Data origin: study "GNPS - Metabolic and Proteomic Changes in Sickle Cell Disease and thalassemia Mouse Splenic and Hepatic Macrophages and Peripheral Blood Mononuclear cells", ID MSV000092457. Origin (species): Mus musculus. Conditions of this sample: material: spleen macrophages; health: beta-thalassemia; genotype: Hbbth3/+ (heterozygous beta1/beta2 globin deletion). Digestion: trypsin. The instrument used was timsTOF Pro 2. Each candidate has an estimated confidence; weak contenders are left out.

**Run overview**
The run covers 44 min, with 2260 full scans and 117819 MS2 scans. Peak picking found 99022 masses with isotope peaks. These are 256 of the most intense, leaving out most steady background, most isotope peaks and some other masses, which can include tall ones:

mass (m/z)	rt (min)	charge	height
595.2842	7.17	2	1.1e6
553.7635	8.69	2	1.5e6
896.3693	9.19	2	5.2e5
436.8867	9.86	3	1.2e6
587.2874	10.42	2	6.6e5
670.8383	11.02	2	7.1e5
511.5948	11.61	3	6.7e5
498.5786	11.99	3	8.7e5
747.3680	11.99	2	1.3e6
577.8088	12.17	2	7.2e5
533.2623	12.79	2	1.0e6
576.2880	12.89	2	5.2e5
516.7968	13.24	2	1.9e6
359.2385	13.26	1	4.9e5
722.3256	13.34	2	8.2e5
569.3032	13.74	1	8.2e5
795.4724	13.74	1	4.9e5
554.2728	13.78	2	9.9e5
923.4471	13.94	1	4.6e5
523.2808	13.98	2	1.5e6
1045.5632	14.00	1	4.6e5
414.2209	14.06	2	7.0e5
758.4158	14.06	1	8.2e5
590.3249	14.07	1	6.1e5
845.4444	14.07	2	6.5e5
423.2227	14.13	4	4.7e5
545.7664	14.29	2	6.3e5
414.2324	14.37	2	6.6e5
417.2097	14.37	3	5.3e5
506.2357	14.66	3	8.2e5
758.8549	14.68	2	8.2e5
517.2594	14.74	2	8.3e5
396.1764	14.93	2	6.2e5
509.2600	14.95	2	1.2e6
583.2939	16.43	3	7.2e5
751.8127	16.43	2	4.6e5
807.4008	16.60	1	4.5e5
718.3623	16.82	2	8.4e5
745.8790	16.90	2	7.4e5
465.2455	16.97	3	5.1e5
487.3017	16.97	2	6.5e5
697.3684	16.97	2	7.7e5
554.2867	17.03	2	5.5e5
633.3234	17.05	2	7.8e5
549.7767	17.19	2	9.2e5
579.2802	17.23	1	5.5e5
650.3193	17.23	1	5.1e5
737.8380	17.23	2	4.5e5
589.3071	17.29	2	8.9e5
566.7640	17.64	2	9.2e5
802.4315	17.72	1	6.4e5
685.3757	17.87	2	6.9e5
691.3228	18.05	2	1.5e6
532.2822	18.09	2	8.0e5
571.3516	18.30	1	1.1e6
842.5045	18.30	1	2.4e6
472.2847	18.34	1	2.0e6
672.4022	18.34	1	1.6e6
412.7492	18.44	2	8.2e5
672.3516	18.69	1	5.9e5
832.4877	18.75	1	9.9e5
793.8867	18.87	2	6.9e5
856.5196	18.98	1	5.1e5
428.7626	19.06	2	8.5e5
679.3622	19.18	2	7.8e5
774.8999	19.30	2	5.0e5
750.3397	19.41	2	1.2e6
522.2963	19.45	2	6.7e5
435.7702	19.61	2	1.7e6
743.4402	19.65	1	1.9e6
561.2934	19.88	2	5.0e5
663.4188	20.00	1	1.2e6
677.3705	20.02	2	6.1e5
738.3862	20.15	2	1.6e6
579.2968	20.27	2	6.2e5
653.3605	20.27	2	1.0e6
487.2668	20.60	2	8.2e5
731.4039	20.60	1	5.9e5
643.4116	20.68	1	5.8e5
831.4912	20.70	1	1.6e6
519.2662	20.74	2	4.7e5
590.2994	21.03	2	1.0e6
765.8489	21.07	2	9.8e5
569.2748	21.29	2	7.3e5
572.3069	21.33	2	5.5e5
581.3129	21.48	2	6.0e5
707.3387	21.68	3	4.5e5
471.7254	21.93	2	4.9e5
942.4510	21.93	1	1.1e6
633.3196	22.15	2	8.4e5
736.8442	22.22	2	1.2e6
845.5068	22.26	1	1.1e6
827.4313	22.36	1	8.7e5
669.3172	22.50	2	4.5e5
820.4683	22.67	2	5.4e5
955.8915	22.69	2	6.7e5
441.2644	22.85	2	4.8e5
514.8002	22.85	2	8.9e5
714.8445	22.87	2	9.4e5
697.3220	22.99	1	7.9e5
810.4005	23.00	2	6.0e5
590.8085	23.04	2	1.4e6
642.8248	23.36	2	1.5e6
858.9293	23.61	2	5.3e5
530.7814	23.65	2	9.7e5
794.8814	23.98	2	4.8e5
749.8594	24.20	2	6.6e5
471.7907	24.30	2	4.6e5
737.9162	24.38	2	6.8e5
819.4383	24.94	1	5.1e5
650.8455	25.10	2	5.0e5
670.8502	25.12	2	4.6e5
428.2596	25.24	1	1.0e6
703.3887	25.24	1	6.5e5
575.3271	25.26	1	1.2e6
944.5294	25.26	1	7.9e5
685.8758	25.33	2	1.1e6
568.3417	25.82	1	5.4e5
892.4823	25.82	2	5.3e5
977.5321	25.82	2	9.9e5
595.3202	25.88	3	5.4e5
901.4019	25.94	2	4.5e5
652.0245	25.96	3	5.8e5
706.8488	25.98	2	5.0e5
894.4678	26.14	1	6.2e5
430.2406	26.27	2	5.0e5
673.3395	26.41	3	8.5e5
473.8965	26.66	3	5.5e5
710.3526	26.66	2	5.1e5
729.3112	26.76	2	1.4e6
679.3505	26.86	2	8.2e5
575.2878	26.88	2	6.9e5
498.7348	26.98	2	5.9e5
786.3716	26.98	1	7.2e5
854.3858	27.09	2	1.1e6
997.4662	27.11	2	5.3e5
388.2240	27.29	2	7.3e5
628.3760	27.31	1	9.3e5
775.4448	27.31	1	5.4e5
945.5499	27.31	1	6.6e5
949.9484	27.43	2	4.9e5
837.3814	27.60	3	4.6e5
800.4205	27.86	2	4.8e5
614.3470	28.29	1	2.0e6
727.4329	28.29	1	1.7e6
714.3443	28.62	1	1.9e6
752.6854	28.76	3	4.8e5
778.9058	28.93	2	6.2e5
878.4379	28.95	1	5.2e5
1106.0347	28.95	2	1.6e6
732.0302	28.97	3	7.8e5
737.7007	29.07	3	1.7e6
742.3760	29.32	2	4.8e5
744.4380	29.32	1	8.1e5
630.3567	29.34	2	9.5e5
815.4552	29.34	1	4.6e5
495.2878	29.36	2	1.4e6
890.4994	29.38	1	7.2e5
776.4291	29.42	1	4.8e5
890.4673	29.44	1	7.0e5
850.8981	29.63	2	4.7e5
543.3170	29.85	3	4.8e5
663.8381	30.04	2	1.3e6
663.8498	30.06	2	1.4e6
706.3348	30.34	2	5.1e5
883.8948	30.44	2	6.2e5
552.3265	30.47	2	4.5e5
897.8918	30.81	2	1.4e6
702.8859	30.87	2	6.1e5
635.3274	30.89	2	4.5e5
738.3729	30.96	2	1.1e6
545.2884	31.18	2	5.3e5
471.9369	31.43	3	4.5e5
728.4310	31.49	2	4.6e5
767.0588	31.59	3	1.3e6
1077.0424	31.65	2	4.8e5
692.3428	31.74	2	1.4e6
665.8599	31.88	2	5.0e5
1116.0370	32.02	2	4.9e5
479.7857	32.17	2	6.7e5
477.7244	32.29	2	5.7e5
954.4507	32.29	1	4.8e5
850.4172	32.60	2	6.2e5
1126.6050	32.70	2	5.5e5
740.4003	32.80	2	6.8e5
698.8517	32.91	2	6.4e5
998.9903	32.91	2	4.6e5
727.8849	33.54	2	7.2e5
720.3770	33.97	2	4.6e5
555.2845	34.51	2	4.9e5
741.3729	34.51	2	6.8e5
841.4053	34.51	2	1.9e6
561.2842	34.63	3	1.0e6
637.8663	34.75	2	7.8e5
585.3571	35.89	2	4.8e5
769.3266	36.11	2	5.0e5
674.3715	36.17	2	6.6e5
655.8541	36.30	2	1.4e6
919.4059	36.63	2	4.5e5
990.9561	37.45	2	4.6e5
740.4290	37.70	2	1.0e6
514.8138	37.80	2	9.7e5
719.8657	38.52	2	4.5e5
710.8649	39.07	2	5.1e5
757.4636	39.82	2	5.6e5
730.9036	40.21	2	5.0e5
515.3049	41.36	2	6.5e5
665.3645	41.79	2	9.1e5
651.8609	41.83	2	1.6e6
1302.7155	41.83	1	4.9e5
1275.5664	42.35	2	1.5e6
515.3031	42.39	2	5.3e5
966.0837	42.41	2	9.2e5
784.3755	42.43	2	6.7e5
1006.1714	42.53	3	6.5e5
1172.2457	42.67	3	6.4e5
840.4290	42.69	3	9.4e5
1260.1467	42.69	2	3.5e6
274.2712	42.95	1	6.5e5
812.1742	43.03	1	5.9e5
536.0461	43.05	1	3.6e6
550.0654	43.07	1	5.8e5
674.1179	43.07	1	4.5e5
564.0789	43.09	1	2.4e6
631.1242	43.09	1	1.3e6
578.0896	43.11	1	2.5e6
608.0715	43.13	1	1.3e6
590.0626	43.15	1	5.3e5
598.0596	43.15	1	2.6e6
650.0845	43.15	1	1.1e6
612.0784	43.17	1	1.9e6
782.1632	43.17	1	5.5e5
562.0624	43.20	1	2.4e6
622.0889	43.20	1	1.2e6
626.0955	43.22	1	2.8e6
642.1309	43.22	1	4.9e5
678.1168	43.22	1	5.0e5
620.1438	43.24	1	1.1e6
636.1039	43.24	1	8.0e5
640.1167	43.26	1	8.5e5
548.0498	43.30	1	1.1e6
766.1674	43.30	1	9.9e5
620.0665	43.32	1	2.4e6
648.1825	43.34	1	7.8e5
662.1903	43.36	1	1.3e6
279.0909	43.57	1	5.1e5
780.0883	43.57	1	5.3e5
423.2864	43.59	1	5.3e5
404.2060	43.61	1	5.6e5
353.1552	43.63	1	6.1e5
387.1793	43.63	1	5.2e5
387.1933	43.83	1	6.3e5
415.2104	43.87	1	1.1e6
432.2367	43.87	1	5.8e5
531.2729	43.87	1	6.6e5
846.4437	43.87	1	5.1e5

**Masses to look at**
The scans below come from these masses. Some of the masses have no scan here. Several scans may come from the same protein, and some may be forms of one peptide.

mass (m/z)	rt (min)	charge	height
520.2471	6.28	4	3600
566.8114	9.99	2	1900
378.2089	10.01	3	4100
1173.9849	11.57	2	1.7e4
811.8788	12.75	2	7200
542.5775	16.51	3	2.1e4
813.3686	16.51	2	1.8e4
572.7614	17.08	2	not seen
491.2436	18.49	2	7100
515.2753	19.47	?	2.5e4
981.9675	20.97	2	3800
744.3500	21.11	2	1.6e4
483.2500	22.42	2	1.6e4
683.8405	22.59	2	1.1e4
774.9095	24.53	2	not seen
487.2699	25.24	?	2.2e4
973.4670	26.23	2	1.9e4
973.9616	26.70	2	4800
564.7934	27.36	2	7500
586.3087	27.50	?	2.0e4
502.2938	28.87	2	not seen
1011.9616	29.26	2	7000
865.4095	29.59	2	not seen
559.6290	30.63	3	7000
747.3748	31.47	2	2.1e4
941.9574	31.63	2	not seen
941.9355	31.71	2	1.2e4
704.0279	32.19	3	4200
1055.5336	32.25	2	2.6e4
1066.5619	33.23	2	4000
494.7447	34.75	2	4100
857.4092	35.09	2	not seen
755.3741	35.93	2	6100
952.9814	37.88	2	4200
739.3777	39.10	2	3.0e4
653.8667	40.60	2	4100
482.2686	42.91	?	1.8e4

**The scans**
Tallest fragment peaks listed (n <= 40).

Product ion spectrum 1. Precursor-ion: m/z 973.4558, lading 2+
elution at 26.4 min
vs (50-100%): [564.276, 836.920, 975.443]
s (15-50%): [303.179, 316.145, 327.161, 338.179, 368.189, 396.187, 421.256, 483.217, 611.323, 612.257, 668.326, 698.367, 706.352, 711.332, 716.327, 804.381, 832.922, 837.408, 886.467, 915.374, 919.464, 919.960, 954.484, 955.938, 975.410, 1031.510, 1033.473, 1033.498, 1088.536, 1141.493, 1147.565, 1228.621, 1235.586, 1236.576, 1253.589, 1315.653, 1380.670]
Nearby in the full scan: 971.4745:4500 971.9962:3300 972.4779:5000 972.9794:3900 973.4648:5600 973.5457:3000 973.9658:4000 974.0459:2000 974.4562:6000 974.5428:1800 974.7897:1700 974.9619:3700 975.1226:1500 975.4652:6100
Explained peaks:
- y2 +YR, 338.179
- y4 +PE, 564.276
- y6 +AA, 706.352
- y9 +PVE, 1031.510
- y10 +G, 1088.536
- y11 +M(ox), 1235.586
- b4, 396.187
- b5 +S, 483.217
- b6 +E, 612.257
- b7 +V, 711.332
- b9 +M(ox)G, 915.374
- a4, 368.189
ID: (pyro)-QANVSEVM(ox)GPVEAAPEYR [0.99]

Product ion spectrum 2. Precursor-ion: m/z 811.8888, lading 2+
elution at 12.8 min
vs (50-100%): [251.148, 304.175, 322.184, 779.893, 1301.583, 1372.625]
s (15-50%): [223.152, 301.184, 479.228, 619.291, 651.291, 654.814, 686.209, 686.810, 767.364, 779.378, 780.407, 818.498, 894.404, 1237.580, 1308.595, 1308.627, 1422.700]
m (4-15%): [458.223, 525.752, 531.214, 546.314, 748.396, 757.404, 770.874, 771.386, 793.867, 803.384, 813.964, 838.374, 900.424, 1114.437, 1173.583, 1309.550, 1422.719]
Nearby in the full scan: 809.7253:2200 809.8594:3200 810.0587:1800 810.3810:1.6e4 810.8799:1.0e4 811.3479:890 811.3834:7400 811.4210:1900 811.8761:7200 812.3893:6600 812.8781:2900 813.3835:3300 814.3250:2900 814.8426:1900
Explained peaks:
- y5, 479.228
- y13, 1301.583
- y13^2+, 651.291
- y14 +A, 1372.625
- y14^2+, 686.810
- b2 +HL, 251.148
- b3 +A, 322.184
- y3-64, 301.184
- y13-64, 1237.580
- y13-64^2+, 619.291
- y14-64^2+, 654.814
- b3-18, 304.175
- a2, 223.152
ID: HLAPGGTM(ox)VTYGGM(ox)AK [0.60]

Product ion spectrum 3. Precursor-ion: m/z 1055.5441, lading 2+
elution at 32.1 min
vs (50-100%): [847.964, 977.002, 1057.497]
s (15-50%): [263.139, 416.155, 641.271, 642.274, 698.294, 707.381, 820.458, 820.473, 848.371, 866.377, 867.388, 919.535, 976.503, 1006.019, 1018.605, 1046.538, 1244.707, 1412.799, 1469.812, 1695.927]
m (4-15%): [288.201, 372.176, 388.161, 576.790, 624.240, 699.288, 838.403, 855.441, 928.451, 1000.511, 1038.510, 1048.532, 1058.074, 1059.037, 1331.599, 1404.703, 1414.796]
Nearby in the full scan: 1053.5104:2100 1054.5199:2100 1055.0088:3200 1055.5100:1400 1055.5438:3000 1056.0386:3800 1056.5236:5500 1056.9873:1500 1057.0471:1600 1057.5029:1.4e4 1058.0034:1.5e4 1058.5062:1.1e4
Explained peaks:
- y2 +LR, 288.201
- y5 +YQQ, 707.381
- y6 +I, 820.473
- y7 +V, 919.535
- y8 +V, 1018.605
- y10 +PE, 1244.707
- y12 +PA, 1412.799
- y13 +G, 1469.812
- y15^2+ +PQ, 847.964
- y17^2+ +PC(cam), 976.503
- b4, 416.155
- b6 +PQ, 641.271
- b7 +G, 698.294
- b9 +PA, 866.377
- b6-17, 624.240
- b9-18, 848.371
- prec-18^2+, 1046.538
- y17^2+ 13C, 977.002
ID: TGPC(cam)PQGPAPEVVIYQQLR [0.99]

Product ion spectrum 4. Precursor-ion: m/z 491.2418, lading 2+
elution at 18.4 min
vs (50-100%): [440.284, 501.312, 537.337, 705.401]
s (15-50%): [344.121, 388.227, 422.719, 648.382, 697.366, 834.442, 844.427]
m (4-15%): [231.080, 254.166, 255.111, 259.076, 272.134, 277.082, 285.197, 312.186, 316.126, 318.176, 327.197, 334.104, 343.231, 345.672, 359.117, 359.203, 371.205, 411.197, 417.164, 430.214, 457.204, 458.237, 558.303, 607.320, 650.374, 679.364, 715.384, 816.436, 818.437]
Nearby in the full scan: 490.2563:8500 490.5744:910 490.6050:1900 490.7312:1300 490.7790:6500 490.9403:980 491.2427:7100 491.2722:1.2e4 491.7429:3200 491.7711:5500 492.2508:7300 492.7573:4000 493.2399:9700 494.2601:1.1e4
Explained peaks:
- y3 +VNR, 388.227
- y4 +I, 501.312
- y5 +F, 648.382
- y6 +G, 705.401
- y7 +E, 834.442
- b2 +M(ox)E, 277.082
- b3 +G, 334.104
- y2-17, 272.134
- y3-17, 371.205
- y7-18, 816.436
- b2-18, 259.076
ID: M(ox)EGFIVNR [0.99]
Probable co-eluting peptide: AVLC(cam)PPPVK/2 at m/z 490.78, with y3 343.231, y4 440.284, y5 537.337, y6 697.366

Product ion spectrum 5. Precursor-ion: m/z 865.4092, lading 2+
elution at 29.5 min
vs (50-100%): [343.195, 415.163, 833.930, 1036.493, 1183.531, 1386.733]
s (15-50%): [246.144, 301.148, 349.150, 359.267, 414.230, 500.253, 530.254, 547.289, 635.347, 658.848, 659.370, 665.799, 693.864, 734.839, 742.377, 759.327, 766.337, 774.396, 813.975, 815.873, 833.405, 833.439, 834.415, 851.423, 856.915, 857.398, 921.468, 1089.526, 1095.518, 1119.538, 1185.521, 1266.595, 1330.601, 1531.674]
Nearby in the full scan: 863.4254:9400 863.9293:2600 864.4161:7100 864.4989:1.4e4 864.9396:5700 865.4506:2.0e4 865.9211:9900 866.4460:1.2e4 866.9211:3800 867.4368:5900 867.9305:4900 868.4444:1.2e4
Explained peaks:
- y3 +VLK, 359.267
- y6 +ENG, 659.370
- y7 +D, 774.396
- y8 +F, 921.468
- y9 +D, 1036.493
- y10 +M(ox), 1183.531
- y11 +F, 1330.601
- y11^2+, 665.799
- y13 +SN, 1531.674
- y13^2+, 766.337
- y14^2+ +V, 815.873
- b5, 547.289
- y10-64, 1119.538
- y11-64, 1266.595
- b5-17, 530.254
- prec-64^2+, 833.405
- int. VSN, 301.148
- int. SNF, 349.150
ID: VVSNFM(ox)DFDENGVLK [0.99]

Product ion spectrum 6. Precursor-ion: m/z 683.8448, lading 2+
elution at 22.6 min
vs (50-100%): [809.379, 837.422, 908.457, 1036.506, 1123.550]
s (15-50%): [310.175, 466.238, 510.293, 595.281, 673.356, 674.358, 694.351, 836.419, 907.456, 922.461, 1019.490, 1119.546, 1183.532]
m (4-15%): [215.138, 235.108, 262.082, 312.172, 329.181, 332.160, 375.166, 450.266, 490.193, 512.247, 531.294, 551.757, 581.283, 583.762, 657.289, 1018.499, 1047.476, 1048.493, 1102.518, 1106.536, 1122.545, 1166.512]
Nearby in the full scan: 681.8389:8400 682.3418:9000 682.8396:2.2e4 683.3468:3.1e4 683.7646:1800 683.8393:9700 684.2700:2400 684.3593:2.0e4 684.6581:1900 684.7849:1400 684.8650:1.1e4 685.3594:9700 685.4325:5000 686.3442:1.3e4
Explained peaks:
- y2 +YK, 310.175
- y7, 836.419
- y8 +A, 907.456
- y10 +SQ, 1122.545
- b3 +MLS, 332.160
- y9-17, 1018.499
ID: MLSQAMQPLGYK [0.90]

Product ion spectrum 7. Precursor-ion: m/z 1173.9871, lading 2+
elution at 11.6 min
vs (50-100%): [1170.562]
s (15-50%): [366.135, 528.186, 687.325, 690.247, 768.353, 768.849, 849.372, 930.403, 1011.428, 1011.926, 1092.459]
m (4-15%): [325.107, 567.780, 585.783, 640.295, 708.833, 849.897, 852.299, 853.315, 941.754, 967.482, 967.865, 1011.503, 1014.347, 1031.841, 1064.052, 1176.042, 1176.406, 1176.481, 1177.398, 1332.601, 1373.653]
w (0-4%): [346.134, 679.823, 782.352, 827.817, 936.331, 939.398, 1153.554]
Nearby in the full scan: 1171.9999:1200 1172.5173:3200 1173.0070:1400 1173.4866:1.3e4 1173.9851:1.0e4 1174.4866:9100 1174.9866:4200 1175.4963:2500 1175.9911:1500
Explained peaks: no ion series assigned
ID: not identified

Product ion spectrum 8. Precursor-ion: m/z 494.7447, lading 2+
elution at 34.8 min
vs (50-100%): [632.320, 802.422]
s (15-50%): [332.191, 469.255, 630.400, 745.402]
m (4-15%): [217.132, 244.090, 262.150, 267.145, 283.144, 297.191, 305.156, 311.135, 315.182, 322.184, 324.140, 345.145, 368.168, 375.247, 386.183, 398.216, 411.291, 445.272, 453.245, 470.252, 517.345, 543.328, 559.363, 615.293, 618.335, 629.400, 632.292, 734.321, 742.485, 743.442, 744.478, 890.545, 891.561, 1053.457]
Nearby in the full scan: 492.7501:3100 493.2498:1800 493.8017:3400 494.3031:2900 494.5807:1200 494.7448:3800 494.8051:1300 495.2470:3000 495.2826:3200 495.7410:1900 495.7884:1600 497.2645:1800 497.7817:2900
Explained peaks:
- y2 +FR, 322.184
- y3 +F, 469.255
- y4 +Y, 632.320
- y5 +L, 745.402
- y6 +G, 802.422
- b3 +DAG, 244.090
- y2-17, 305.156
- y4-17, 615.293
ID: DAGLYFFR [0.99]

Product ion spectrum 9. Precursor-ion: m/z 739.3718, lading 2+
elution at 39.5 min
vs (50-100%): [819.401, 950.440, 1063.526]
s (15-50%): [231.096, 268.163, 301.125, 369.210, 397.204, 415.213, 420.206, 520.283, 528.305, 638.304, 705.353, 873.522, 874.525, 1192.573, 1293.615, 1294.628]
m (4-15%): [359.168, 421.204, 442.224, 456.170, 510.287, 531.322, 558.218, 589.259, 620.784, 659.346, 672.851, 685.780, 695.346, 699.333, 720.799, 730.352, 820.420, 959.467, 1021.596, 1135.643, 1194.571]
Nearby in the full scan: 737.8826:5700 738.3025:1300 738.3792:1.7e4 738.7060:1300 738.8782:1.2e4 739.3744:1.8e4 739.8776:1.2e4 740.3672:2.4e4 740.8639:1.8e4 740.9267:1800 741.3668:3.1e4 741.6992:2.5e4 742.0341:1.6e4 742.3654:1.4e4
Explained peaks:
- y4, 420.206
- y6 +WV, 705.353
- y7 +N, 819.401
- y8 +M, 950.440
- y9 +L, 1063.526
- y10 +E, 1192.573
- y11 +T, 1293.615
- b4, 415.213
- b5 +L, 528.305
- b6 +M, 659.346
- b8 +NW, 959.467
- y11-18^2+, 638.304
- y12-17^2+, 695.346
- b3-18, 268.163
- b4-18, 397.204
- b5-18, 510.287
- int. TE, 231.096
- y11 13C, 1294.628
ID: ALTELMNWVSEGK [0.99]

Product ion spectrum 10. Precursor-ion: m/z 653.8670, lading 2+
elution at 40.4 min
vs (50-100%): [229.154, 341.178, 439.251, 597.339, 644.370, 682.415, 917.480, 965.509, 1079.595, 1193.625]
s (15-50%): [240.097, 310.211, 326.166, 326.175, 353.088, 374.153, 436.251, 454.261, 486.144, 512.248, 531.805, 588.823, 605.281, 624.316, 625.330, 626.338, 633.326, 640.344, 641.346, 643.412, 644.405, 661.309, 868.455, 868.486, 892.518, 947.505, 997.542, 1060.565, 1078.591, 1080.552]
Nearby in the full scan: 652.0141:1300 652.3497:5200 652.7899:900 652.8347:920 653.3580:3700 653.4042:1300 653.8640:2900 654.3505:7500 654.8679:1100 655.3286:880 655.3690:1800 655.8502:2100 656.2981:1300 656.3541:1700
Explained peaks:
- y2 +PL, 229.154
- y6, 682.415
- y7 +W, 868.486
- y8 +E, 997.542
- y10^2+ +PV, 597.339
- b3 +LPV, 310.211
- b4 +E, 439.251
- b5 +W, 625.330
- b8 +PDK, 965.509
- b9 +L, 1078.591
- y9-17, 1079.595
- y10-17^2+, 588.823
- b8-18, 947.505
- b9-18, 1060.565
- int. PVEW, 512.248
ID: LPVEWPDKLPL [0.99]

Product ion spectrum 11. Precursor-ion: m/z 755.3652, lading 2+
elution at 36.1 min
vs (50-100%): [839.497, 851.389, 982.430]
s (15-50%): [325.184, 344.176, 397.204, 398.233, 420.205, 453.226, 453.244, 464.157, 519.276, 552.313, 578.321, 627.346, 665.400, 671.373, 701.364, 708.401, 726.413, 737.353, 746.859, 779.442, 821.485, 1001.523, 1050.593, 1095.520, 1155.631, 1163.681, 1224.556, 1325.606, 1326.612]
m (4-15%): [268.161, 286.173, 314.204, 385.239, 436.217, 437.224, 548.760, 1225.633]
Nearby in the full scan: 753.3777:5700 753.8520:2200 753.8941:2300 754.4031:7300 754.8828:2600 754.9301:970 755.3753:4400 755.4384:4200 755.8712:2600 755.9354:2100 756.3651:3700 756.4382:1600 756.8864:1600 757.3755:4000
Relative to scan 9, this peptide measures about 31.99 Da heavier. The peaks in common include scan 9's y4. Moved by the same mass: that scan's y6 to 737.353, y7 to 851.389, y8 to 982.430, y9 to 1095.520, y10 to 1224.556.
Explained peaks:
- y4, 420.205
- y5 +V, 519.276
- y6 +W(diox), 737.353
- y7 +N, 851.389
- y8 +M, 982.430
- y9 +L, 1095.520
- y10 +E, 1224.556
- y11 +T, 1325.606
- b3 +ALT, 286.173
- b3-18, 268.161
- b4-18, 397.204
- prec-17^2+, 746.859
- int. MNW(diox), 464.157
- y11 13C, 1326.612
ID: ALTELMNW(diox)VSEGK [0.90]

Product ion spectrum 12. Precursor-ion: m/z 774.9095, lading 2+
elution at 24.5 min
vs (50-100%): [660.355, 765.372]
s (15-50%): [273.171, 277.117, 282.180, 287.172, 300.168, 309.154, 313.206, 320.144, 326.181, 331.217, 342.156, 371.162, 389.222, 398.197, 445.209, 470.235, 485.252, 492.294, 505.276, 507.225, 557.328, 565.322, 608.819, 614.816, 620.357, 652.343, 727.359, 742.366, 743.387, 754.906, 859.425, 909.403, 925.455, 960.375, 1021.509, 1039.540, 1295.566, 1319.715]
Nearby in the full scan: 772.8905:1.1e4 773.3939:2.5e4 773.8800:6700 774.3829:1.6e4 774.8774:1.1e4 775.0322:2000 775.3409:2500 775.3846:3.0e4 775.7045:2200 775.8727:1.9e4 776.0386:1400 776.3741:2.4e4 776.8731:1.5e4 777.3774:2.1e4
Explained peaks:
- y2 +RR, 331.217
- y8, 925.455
- y12, 1319.715
- y12^2+, 660.355
- b4, 398.197
- y2-18, 313.206
- y4-18, 485.252
- y9-17, 1021.509
- b3-18, 309.154
- int. PAL, 282.180
ID: TQPALLSTFSGDRR [0.90]

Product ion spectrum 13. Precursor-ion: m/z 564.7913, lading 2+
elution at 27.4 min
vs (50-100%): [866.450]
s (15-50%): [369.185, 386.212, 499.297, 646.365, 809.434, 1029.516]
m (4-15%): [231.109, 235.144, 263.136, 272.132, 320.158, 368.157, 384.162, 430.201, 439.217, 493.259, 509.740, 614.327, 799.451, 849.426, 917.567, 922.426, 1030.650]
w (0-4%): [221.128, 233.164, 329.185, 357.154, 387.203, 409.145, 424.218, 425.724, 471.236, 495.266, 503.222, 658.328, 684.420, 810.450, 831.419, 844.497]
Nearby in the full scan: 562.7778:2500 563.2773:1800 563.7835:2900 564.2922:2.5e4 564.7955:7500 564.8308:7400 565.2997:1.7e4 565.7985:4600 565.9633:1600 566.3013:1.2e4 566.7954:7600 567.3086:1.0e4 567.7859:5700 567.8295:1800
Explained peaks:
- y3 +PNR, 386.212
- y4 +L, 499.297
- y5 +F, 646.365
- y6 +Y, 809.434
- y7 +G, 866.450
- y8 +Y, 1029.516
- b2 +VY, 263.136
- b3 +G, 320.158
- y2-17, 272.132
- y3-17, 369.185
- y7-17, 849.426
- a2, 235.144
- int. GYF, 368.157
ID: VYGYFLPNR [0.99]

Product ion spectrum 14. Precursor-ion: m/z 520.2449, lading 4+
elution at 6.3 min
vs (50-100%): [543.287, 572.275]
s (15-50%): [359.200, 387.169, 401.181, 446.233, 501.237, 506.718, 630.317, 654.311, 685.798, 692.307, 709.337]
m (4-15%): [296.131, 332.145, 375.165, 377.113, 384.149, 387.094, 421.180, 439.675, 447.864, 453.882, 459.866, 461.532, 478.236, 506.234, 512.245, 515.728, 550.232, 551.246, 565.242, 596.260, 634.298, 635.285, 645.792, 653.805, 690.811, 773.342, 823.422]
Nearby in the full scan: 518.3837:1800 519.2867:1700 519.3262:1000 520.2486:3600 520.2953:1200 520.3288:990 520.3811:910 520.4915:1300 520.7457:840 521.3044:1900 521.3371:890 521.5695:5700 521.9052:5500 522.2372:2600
Explained peaks: no ion series assigned
ID: unidentified

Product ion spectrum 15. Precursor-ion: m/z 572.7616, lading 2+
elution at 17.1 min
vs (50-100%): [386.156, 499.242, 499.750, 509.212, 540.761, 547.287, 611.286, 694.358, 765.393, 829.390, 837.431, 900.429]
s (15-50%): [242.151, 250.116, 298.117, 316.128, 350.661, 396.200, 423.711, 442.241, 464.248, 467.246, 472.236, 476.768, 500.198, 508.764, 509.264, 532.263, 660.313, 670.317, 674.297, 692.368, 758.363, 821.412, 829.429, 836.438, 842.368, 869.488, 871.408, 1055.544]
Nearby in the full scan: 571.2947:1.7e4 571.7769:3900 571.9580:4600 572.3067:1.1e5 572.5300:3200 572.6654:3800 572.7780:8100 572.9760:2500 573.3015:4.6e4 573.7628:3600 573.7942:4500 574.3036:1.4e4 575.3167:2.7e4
Explained peaks:
- y5, 611.286
- y6 +F, 758.363
- y7 +A, 829.390
- y8 +A, 900.429
- y9^2+ +P, 499.242
- b3 +M(ox)PA, 316.128
- b3-18, 298.117
- prec-64^2+, 540.761
ID: M(ox)PAAFMGM(diox)LK [0.50] or M(ox)PAAFM(diox)GMLK [0.40]

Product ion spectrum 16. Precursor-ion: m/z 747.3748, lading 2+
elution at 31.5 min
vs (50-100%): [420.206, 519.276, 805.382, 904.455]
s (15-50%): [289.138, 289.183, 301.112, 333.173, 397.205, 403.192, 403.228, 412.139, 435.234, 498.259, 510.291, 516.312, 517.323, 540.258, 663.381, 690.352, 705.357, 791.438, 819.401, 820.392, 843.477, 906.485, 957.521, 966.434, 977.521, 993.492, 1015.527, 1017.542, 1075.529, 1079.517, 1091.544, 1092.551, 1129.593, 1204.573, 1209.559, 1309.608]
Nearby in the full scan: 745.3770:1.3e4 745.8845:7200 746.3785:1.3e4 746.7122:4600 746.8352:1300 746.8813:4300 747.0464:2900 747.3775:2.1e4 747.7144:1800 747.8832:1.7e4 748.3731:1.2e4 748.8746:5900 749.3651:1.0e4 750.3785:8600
Against scan 9, this peptide measures about 16.01 Da heavier. The peaks in common include that scan's y4, y6 and y7. Moved by the same mass: that scan's y8 to 966.434, y9 to 1079.517, y11 to 1309.608.
Explained peaks:
- y3 +EGK, 333.173
- y4 +S, 420.206
- y5 +V, 519.276
- y6 +W, 705.357
- y7 +N, 819.401
- y8 +M(ox), 966.434
- y9 +L, 1079.517
- y9^2+, 540.258
- y11 +TE, 1309.608
- b4-18, 397.205
- b5-18, 510.291
ID: ALTELM(ox)NWVSEGK [0.99]

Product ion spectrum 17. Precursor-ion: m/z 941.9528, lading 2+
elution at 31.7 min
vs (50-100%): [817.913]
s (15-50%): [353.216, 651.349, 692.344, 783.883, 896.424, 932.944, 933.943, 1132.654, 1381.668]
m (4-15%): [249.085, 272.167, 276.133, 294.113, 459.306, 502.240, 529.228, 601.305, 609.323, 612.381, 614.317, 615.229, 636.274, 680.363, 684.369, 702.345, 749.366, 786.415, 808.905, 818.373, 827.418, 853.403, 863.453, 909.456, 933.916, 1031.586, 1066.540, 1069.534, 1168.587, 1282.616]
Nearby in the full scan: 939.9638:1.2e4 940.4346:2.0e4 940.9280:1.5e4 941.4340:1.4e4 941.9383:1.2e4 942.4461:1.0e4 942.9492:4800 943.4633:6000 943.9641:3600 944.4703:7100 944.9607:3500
Explained peaks:
- y5, 636.274
- y6 +I, 749.366
- y7 +F, 896.424
- y9 +GL, 1066.540
- y11 +DT, 1282.616
- y12 +V, 1381.668
- y15^2+ +PGV, 817.913
- b5, 502.240
- b6 +V, 601.305
- y15-18^2+, 808.905
- prec-18^2+, 932.944
ID: M(ox)TPGVVDTGLFINM(ox)AER [0.90]

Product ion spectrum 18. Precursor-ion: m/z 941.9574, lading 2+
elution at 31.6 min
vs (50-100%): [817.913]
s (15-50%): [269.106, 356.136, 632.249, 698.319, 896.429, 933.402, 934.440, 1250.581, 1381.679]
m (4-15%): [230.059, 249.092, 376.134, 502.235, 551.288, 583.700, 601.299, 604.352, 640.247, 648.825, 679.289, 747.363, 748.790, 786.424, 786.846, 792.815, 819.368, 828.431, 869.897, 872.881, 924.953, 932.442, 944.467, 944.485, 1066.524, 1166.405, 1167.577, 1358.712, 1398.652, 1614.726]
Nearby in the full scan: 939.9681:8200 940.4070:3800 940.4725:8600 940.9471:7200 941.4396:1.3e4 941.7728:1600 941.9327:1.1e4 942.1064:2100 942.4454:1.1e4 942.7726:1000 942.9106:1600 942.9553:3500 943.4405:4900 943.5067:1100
Same precursor as scan 17 and at about the same time. Shared peaks include scan 17's b5, b6, y7, y9, y12 and y15^2+.
Explained peaks:
- y7, 896.429
- y9 +GL, 1066.524
- y10 +T, 1167.577
- y12 +VD, 1381.679
- y15^2+ +PGV, 817.913
- b2 +M(ox)T, 249.092
- b5 +PGV, 502.235
- b6 +V, 601.299
- b7-18, 698.319
ID: M(ox)TPGVVDTGLFINM(ox)AER [0.90]
Probable co-eluting peptide: HMSEFMEC(cam)NLDELVK/2 at m/z 941.41, with b2 269.106, b3 356.136, b5 632.249, b9 1166.405, y10 1250.581

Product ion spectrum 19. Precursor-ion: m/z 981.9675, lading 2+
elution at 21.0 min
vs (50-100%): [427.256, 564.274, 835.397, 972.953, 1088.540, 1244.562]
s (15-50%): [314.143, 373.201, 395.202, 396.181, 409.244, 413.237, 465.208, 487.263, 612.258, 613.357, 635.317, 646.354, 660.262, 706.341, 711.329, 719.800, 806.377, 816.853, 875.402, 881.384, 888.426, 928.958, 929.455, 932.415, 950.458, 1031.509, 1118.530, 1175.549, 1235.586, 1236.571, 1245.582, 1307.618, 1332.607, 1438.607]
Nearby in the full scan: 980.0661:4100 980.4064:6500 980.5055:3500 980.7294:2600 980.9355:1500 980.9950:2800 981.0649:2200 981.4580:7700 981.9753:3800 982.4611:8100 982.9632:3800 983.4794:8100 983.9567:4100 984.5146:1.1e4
Against scan 1, the neutral mass is about 17.02 Da heavier. Shared peaks include scan 1's y4, y6, y9, y10 and y11. Shifted by that mass: scan 1's b9 to 932.415.
Explained peaks:
- y4, 564.274
- y5 +A, 635.317
- y6 +A, 706.341
- y7 +E, 835.397
- y9 +PV, 1031.509
- y10 +G, 1088.540
- y11 +M(ox), 1235.586
- b3 +QAN, 314.143
- b8, 875.402
- b9 +G, 932.415
- b4-18, 395.202
- b4-17, 396.181
- b6-17, 612.258
- b7-17, 711.329
- prec-18^2+, 972.953
ID: QANVSEVM(ox)GPVEAAPEYR [0.90]

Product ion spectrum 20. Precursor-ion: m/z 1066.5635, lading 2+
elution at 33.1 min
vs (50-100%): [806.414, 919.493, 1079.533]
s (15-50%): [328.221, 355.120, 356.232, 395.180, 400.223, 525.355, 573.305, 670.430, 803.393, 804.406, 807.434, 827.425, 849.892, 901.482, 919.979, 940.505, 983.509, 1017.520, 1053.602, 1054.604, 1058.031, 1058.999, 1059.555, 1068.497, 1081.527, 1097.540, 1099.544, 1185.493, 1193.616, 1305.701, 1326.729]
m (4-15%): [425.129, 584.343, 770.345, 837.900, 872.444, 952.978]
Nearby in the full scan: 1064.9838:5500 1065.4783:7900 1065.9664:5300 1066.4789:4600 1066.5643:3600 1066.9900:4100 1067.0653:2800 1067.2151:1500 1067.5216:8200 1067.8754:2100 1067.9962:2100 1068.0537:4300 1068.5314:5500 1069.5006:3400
Explained peaks:
- y7, 806.414
- y8 +I, 919.493
- y9 +C(cam), 1079.533
- y11 +LI, 1305.701
- y16^2+, 952.978
- b3 +VKQ, 356.232
- b7, 827.425
- b8 +L, 940.505
- b9 +I, 1053.602
- b11 +C(cam)I, 1326.729
- y8-18, 901.482
- prec-17^2+, 1058.031
- b9 13C, 1054.604
ID: VKQENLDLIC(cam)IPTSFQAR [0.90]

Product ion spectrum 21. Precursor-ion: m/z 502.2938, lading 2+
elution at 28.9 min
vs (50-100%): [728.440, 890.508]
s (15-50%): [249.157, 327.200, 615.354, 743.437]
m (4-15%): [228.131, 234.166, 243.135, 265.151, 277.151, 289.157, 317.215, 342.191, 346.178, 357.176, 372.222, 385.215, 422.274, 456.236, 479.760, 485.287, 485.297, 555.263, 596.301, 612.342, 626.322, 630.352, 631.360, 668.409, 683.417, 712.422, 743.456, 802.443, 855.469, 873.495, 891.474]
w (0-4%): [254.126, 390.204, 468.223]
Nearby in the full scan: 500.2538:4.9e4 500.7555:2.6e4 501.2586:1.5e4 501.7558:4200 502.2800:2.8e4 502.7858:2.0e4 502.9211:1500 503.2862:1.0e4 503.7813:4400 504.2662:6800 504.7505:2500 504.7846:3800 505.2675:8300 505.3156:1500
Explained peaks: no ion series assigned
ID: no confident match

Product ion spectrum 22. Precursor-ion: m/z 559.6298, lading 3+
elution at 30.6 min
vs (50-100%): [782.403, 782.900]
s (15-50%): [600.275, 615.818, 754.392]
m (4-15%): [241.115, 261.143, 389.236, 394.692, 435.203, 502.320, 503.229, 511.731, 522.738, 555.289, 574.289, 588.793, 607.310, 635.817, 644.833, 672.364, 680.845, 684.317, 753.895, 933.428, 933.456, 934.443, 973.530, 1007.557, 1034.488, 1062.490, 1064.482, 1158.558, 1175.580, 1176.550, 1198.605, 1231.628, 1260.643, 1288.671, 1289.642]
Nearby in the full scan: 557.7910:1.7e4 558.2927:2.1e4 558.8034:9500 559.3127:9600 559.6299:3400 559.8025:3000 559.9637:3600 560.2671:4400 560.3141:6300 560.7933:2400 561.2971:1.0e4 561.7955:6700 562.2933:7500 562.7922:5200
Explained peaks:
- y3 +LEK, 389.236
- y4 +L, 502.320
- y10^2+, 615.818
- y11^2+ +L, 672.364
- y12^2+ +Y, 753.895
- y13^2+ +G, 782.403
- b10, 1175.580
- b11 +L, 1288.671
- b11^2+, 644.833
- y10-17^2+, 607.310
- b10-17, 1158.558
- b11-18^2+, 635.817
- y13^2+ 13C, 782.900
ID: IGYLNDRVDELLEK [0.90]

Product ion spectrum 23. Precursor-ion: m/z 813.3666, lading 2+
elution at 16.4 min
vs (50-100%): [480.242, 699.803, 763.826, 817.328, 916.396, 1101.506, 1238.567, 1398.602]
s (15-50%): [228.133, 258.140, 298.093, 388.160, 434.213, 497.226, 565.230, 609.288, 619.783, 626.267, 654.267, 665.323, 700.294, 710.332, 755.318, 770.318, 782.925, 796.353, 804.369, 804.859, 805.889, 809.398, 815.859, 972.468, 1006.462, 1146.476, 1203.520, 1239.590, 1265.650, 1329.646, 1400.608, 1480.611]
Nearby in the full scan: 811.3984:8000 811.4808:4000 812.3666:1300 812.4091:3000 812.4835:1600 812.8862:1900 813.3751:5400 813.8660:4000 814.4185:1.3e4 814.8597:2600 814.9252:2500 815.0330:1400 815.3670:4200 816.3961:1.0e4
Explained peaks:
- y4, 480.242
- y5 +E, 609.288
- y6 +T, 710.332
- y7 +V, 809.398
- y8 +Y, 972.468
- y9 +E, 1101.506
- y10 +H, 1238.567
- y10^2+, 619.783
- y11 +C(cam), 1398.602
- y11^2+, 699.803
- y12^2+ +Q, 763.826
- b2 +VQ, 228.133
- b3 +C(cam), 388.160
- b5 +HE, 654.267
- b6 +Y, 817.328
- b7 +V, 916.396
- b9 +TE, 1146.476
- b10 +G, 1203.520
- y2-18, 258.140
- y12-17^2+, 755.318
- b9-17^2+, 565.230
- a5, 626.267
- prec-18^2+, 804.369
- prec-17^2+, 804.859
ID: VQC(cam)HEYVTEGFEK [0.99]

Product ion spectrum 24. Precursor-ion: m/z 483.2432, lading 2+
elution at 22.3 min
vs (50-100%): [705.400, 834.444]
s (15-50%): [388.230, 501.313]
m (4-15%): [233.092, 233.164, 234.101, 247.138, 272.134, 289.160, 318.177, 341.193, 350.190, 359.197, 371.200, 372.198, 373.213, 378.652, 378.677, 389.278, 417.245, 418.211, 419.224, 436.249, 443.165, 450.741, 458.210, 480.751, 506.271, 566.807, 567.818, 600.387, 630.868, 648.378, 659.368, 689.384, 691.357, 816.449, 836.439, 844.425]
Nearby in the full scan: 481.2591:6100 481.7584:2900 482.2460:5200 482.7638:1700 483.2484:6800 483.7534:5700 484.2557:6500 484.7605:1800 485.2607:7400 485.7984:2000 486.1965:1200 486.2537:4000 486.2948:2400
Compared with scan 4, the neutral mass is about 16.00 Da lighter. Recurring here: that scan's y3, y4, y5, y6 and y7.
Explained peaks:
- y2 +NR, 289.160
- y3 +V, 388.230
- y4 +I, 501.313
- y5 +F, 648.378
- y6 +G, 705.400
- y7 +E, 834.444
- y2-17, 272.134
- y3-17, 371.200
- a2, 233.092
- int. GFI, 318.177
- int. GFIV, 417.245
ID: MEGFIVNR [0.99]

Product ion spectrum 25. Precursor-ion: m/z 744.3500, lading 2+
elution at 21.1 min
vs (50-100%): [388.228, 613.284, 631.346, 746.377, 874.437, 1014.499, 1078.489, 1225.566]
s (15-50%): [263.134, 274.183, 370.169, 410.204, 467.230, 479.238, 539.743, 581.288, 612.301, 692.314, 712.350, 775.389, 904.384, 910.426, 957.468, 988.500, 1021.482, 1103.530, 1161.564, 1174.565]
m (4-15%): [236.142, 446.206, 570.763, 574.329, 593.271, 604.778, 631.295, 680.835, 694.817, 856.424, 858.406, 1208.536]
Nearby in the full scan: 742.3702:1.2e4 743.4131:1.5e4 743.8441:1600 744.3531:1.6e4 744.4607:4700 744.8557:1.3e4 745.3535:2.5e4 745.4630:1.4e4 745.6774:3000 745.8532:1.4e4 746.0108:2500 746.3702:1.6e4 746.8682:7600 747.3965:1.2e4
Explained peaks:
- y2 +VR, 274.183
- y3 +N, 388.228
- y5 +SV, 574.329
- y6 +G, 631.346
- y7 +D, 746.377
- y8 +Q, 874.437
- y9 +M(ox), 1021.482
- y10 +G, 1078.489
- y10^2+, 539.743
- y11 +F, 1225.566
- y11^2+, 613.284
- y12^2+ +Y, 694.817
- b2 +VY, 263.134
- b3 +F, 410.204
- b4 +G, 467.230
- y8-18, 856.424
- y9-64, 957.468
- y10-64, 1014.499
- y11-64, 1161.564
- y11-17, 1208.536
- y11-64^2+, 581.288
- y11-17^2+, 604.778
- prec-64^2+, 712.350
ID: VYFGM(ox)QDGSVNVR [0.99]

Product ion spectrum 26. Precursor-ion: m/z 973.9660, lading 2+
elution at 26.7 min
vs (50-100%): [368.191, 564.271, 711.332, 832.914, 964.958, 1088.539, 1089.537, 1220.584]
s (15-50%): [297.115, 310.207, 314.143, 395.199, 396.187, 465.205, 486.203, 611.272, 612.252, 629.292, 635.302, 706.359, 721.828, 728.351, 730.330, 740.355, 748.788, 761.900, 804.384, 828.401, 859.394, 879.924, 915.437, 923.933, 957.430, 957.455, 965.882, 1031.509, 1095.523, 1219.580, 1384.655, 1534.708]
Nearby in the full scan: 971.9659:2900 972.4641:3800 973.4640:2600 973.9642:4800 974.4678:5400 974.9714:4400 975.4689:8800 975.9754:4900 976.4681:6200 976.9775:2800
Relative to scan 19, this peptide measures about 16.00 Da lighter. The peaks in common include scan 19's b3, y4, y5, y9 and y10. Moved by the same mass: that scan's b8 to 859.394, y11 to 1219.580.
Explained peaks:
- y4, 564.271
- y5 +A, 635.302
- y6 +A, 706.359
- y9 +PVE, 1031.509
- y10 +G, 1088.539
- y11 +M, 1219.580
- y14 +SEV, 1534.708
- b3 +QAN, 314.143
- b6 +VSE, 629.292
- b7 +V, 728.351
- b8 +M, 859.394
- b3-17, 297.115
- b4-18, 395.199
- b4-17, 396.187
- b6-18, 611.272
- b6-17, 612.252
- b7-17, 711.332
- b11-17, 1095.523
- prec-18^2+, 964.958
ID: QANVSEVMGPVEAAPEYR [0.99]

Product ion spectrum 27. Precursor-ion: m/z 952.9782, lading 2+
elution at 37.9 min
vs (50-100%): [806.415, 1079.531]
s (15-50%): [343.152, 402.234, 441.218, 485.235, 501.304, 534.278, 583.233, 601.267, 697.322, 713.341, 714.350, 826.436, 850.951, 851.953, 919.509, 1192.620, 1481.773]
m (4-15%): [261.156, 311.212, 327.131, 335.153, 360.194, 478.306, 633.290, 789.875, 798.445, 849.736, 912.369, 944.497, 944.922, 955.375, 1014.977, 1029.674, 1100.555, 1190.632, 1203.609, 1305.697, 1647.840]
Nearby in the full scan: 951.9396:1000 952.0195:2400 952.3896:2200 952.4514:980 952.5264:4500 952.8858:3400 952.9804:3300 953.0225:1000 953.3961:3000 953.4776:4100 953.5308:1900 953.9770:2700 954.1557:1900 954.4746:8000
Relative to scan 20, this peptide measures about 227.17 Da lighter. Shared peaks include that scan's y7, y8, y9 and y11. Moved by the same mass: that scan's b8 to 713.341 (b6 here), b9 to 826.436 (b7 here).
Explained peaks:
- y7, 806.415
- y8 +I, 919.509
- y9 +C(cam), 1079.531
- y10 +I, 1192.620
- y11 +L, 1305.697
- y14 +NLD, 1647.840
- b4, 485.235
- b6 +DL, 713.341
- b7 +I, 826.436
- b5-17, 583.233
ID: QENLDLIC(cam)IPTSFQAR [0.90]

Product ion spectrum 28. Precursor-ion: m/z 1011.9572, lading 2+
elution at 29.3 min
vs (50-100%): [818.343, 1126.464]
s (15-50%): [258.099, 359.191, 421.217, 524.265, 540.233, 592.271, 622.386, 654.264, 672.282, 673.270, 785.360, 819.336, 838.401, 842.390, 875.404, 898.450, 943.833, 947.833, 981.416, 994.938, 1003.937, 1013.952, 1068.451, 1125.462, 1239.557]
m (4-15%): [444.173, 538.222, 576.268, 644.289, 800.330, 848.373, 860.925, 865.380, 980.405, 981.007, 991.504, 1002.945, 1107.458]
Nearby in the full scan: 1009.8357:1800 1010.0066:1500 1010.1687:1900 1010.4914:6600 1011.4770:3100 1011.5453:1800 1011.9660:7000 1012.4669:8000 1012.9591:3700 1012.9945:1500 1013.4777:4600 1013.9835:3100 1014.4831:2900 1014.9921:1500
Explained peaks:
- y7, 818.343
- y8 +Y, 981.416
- y9 +S, 1068.451
- y10 +G, 1125.462
- b6, 672.282
- b7 +L, 785.360
- b8 +L, 898.450
- y7-18, 800.330
- y10-18, 1107.458
- b6-18, 654.264
- a6, 644.289
- prec-18^2+, 1002.945
- int. QEDA, 444.173
ID: LDQEDALLGSYPVDDGC(cam)R [0.90]

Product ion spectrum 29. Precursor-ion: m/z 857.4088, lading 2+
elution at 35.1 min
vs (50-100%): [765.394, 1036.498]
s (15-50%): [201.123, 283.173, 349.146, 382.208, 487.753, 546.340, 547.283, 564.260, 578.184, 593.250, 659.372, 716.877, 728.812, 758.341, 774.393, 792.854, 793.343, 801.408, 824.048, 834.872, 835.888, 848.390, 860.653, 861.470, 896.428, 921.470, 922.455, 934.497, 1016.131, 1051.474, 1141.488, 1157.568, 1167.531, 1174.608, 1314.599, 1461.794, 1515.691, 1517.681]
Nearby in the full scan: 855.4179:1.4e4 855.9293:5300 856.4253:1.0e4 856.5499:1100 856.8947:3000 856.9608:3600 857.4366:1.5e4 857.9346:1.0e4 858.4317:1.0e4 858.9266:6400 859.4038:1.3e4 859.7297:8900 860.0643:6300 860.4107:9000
Against scan 5, the neutral mass is about 16.00 Da lighter. The peaks in common include that scan's b5, y6, y7, y8 and y9. Moved by the same mass, divided by the ion's charge: that scan's y10 to 1167.531, y11 to 1314.599, y13 to 1515.691, y13^2+ to 758.341.
Explained peaks:
- y6, 659.372
- y7 +D, 774.393
- y8 +F, 921.470
- y9 +D, 1036.498
- y10 +M, 1167.531
- y11 +F, 1314.599
- y13 +SN, 1515.691
- y13^2+, 758.341
- b5, 547.283
- b7 +MD, 793.343
- b4-18, 382.208
- prec-18^2+, 848.390
ID: VVSNFMDFDENGVLK [0.99]

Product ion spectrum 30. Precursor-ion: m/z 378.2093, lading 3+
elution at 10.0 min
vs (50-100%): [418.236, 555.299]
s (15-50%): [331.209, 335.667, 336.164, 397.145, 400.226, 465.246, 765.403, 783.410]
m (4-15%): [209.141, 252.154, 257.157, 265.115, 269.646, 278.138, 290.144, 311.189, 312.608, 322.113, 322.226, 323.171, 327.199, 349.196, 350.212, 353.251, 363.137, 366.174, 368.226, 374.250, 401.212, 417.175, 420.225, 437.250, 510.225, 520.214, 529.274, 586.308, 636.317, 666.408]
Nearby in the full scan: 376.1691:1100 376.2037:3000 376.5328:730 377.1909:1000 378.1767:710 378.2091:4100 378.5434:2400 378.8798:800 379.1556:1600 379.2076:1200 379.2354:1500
Explained peaks:
- y3 +GVR, 331.209
- y4 +S, 418.236
- y5 +H, 555.299
- y6^2+ +D, 335.667
- y7 +I, 783.410
- y4-18, 400.226
- y4-17, 401.212
- y7-18, 765.403
- b6-18^2+, 349.196
- a3, 322.226
- int. IDH, 366.174
- int. DHSG, 397.145
- int. HVID, 465.246
ID: IHVIDHSGVR [0.99]

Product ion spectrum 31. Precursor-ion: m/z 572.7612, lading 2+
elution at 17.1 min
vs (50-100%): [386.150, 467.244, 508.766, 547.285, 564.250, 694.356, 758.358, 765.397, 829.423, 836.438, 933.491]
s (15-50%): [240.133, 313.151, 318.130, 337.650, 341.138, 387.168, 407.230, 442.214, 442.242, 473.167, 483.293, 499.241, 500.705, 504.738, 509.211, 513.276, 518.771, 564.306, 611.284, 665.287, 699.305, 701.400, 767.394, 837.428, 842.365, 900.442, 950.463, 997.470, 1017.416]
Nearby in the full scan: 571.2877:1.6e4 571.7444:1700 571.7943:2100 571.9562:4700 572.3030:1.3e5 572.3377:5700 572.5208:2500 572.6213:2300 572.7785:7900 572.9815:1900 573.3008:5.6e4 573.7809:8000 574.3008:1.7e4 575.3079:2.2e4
Explained peaks:
- y5, 611.284
- y6 +F, 758.358
- y8 +AA, 900.442
- y9 +P, 997.470
- y9^2+, 499.241
- b4, 387.168
- y8-17^2+, 442.214
- prec-17^2+, 564.250
ID: M(ox)PAAFM(diox)GMLK [0.45] or M(ox)PAAFMGM(diox)LK [0.40]

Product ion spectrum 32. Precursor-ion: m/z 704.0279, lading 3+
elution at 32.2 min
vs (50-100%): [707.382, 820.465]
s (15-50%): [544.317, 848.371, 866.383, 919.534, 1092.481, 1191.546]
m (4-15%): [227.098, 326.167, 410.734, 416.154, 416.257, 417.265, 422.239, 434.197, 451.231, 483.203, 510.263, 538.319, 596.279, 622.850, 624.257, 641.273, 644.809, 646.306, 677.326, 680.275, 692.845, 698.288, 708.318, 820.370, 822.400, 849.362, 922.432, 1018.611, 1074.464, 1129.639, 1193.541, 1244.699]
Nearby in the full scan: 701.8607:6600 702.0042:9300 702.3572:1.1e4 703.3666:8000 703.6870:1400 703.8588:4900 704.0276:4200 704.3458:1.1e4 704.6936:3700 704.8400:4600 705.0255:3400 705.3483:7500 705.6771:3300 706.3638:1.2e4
The same neutral mass as scan 3, in a different charge state and at about the same time. Shared peaks include that scan's b6, b7, b9, y5, y6, y7, y8 and y10.
Explained peaks:
- y3 +QLR, 416.257
- y4 +Q, 544.317
- y5 +Y, 707.382
- y6 +I, 820.465
- y6^2+, 410.734
- y7 +V, 919.534
- y8 +V, 1018.611
- y10 +PE, 1244.699
- y10^2+, 622.850
- b4, 416.154
- b6 +PQ, 641.273
- b7 +G, 698.288
- b9 +PA, 866.383
- b11 +PE, 1092.481
- b12 +V, 1191.546
- y9-18, 1129.639
- b6-17, 624.257
- b7-18, 680.275
- b9-18, 848.371
- b9-17, 849.362
- b11-18, 1074.464
- int. PQGPA, 451.231
- int. PC(cam)PQ, 483.203
- int. PEVVI, 538.319
ID: TGPC(cam)PQGPAPEVVIYQQLR [0.99]

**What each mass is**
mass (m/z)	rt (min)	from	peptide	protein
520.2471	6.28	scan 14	unknown	-
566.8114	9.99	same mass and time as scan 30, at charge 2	IHVIDHSGVR	Tbcb
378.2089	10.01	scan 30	IHVIDHSGVR	Tbcb
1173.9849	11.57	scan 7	unknown	-
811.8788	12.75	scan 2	HLAPGGTM(ox)VTYGGM(ox)AK (uncertain)	Mecr, if the peptide is right
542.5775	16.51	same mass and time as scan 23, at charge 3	VQC(cam)HEYVTEGFEK	Ptgr1
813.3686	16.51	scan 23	VQC(cam)HEYVTEGFEK	Ptgr1
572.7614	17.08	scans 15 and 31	M(ox)PAAFMGM(diox)LK (site uncertain)	Ptgr1
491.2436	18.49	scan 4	M(ox)EGFIVNR	Ptgr1
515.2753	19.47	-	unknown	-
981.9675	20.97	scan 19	QANVSEVM(ox)GPVEAAPEYR	Prpf31
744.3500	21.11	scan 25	VYFGM(ox)QDGSVNVR	Rpia
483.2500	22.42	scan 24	MEGFIVNR	Ptgr1
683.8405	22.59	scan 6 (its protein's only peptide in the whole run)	MLSQAMQPLGYK	Or10d5j (rests on one peptide)
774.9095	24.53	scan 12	TQPALLSTFSGDRR	Gpld1
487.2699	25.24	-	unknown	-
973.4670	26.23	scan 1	(pyro)-QANVSEVM(ox)GPVEAAPEYR	Prpf31
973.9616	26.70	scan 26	QANVSEVMGPVEAAPEYR	Prpf31
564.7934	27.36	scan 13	VYGYFLPNR	Gpld1
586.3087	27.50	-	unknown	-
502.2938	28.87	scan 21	unknown	-
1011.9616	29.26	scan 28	LDQEDALLGSYPVDDGC(cam)R	Tbcb
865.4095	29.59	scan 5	VVSNFM(ox)DFDENGVLK	Nt5c3a
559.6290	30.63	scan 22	IGYLNDRVDELLEK	Nt5c3a
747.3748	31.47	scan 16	ALTELM(ox)NWVSEGK	Ptgr1
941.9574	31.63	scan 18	M(ox)TPGVVDTGLFINM(ox)AER	Rpia
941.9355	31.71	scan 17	M(ox)TPGVVDTGLFINM(ox)AER	Rpia
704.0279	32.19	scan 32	TGPC(cam)PQGPAPEVVIYQQLR	Ptgr1
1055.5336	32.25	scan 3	TGPC(cam)PQGPAPEVVIYQQLR	Ptgr1
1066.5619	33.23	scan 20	VKQENLDLIC(cam)IPTSFQAR	Rpia
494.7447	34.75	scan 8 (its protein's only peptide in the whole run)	DAGLYFFR	Siglec12 (rests on one peptide)
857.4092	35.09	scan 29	VVSNFMDFDENGVLK	Nt5c3a
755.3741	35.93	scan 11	ALTELMNW(diox)VSEGK	Ptgr1
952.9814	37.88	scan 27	QENLDLIC(cam)IPTSFQAR	Rpia
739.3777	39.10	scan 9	ALTELMNWVSEGK	Ptgr1
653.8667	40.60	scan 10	LPVEWPDKLPL	Ptgr1
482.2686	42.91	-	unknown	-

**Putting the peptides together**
- Scans 3, 4, 9, 10, 11, 15, 16, 23, 24, 31 and 32: 6 peptides of Prostaglandin reductase 1 (Ptgr1, Q91YR9). These scans cover residues 105-115, 248-274 and 283-318 of its 329 residues.
- Scans 5, 22 and 29: 2 peptides of Cytosolic 5'-nucleotidase 3A (Nt5c3a, Q9D020). These scans cover residues 221-235 and 292-305 of its 331 residues.
- Scans 12 and 13: 2 peptides of Phosphatidylinositol-glycan-specific phospholipase D (Gpld1, O70362). These scans cover residues 620-628 and 698-711 of its 837 residues.
- Scans 17, 18, 20, 25 and 27: 4 peptides of Ribose-5-phosphate isomerase (Rpia, P47968). These scans cover residues 112-129 and 270-299 of its 303 residues.
- Scans 28 and 30: 2 peptides of Tubulin-folding cofactor B (Tbcb, Q9D1E6). These scans cover residues 67-94 of its 244 residues.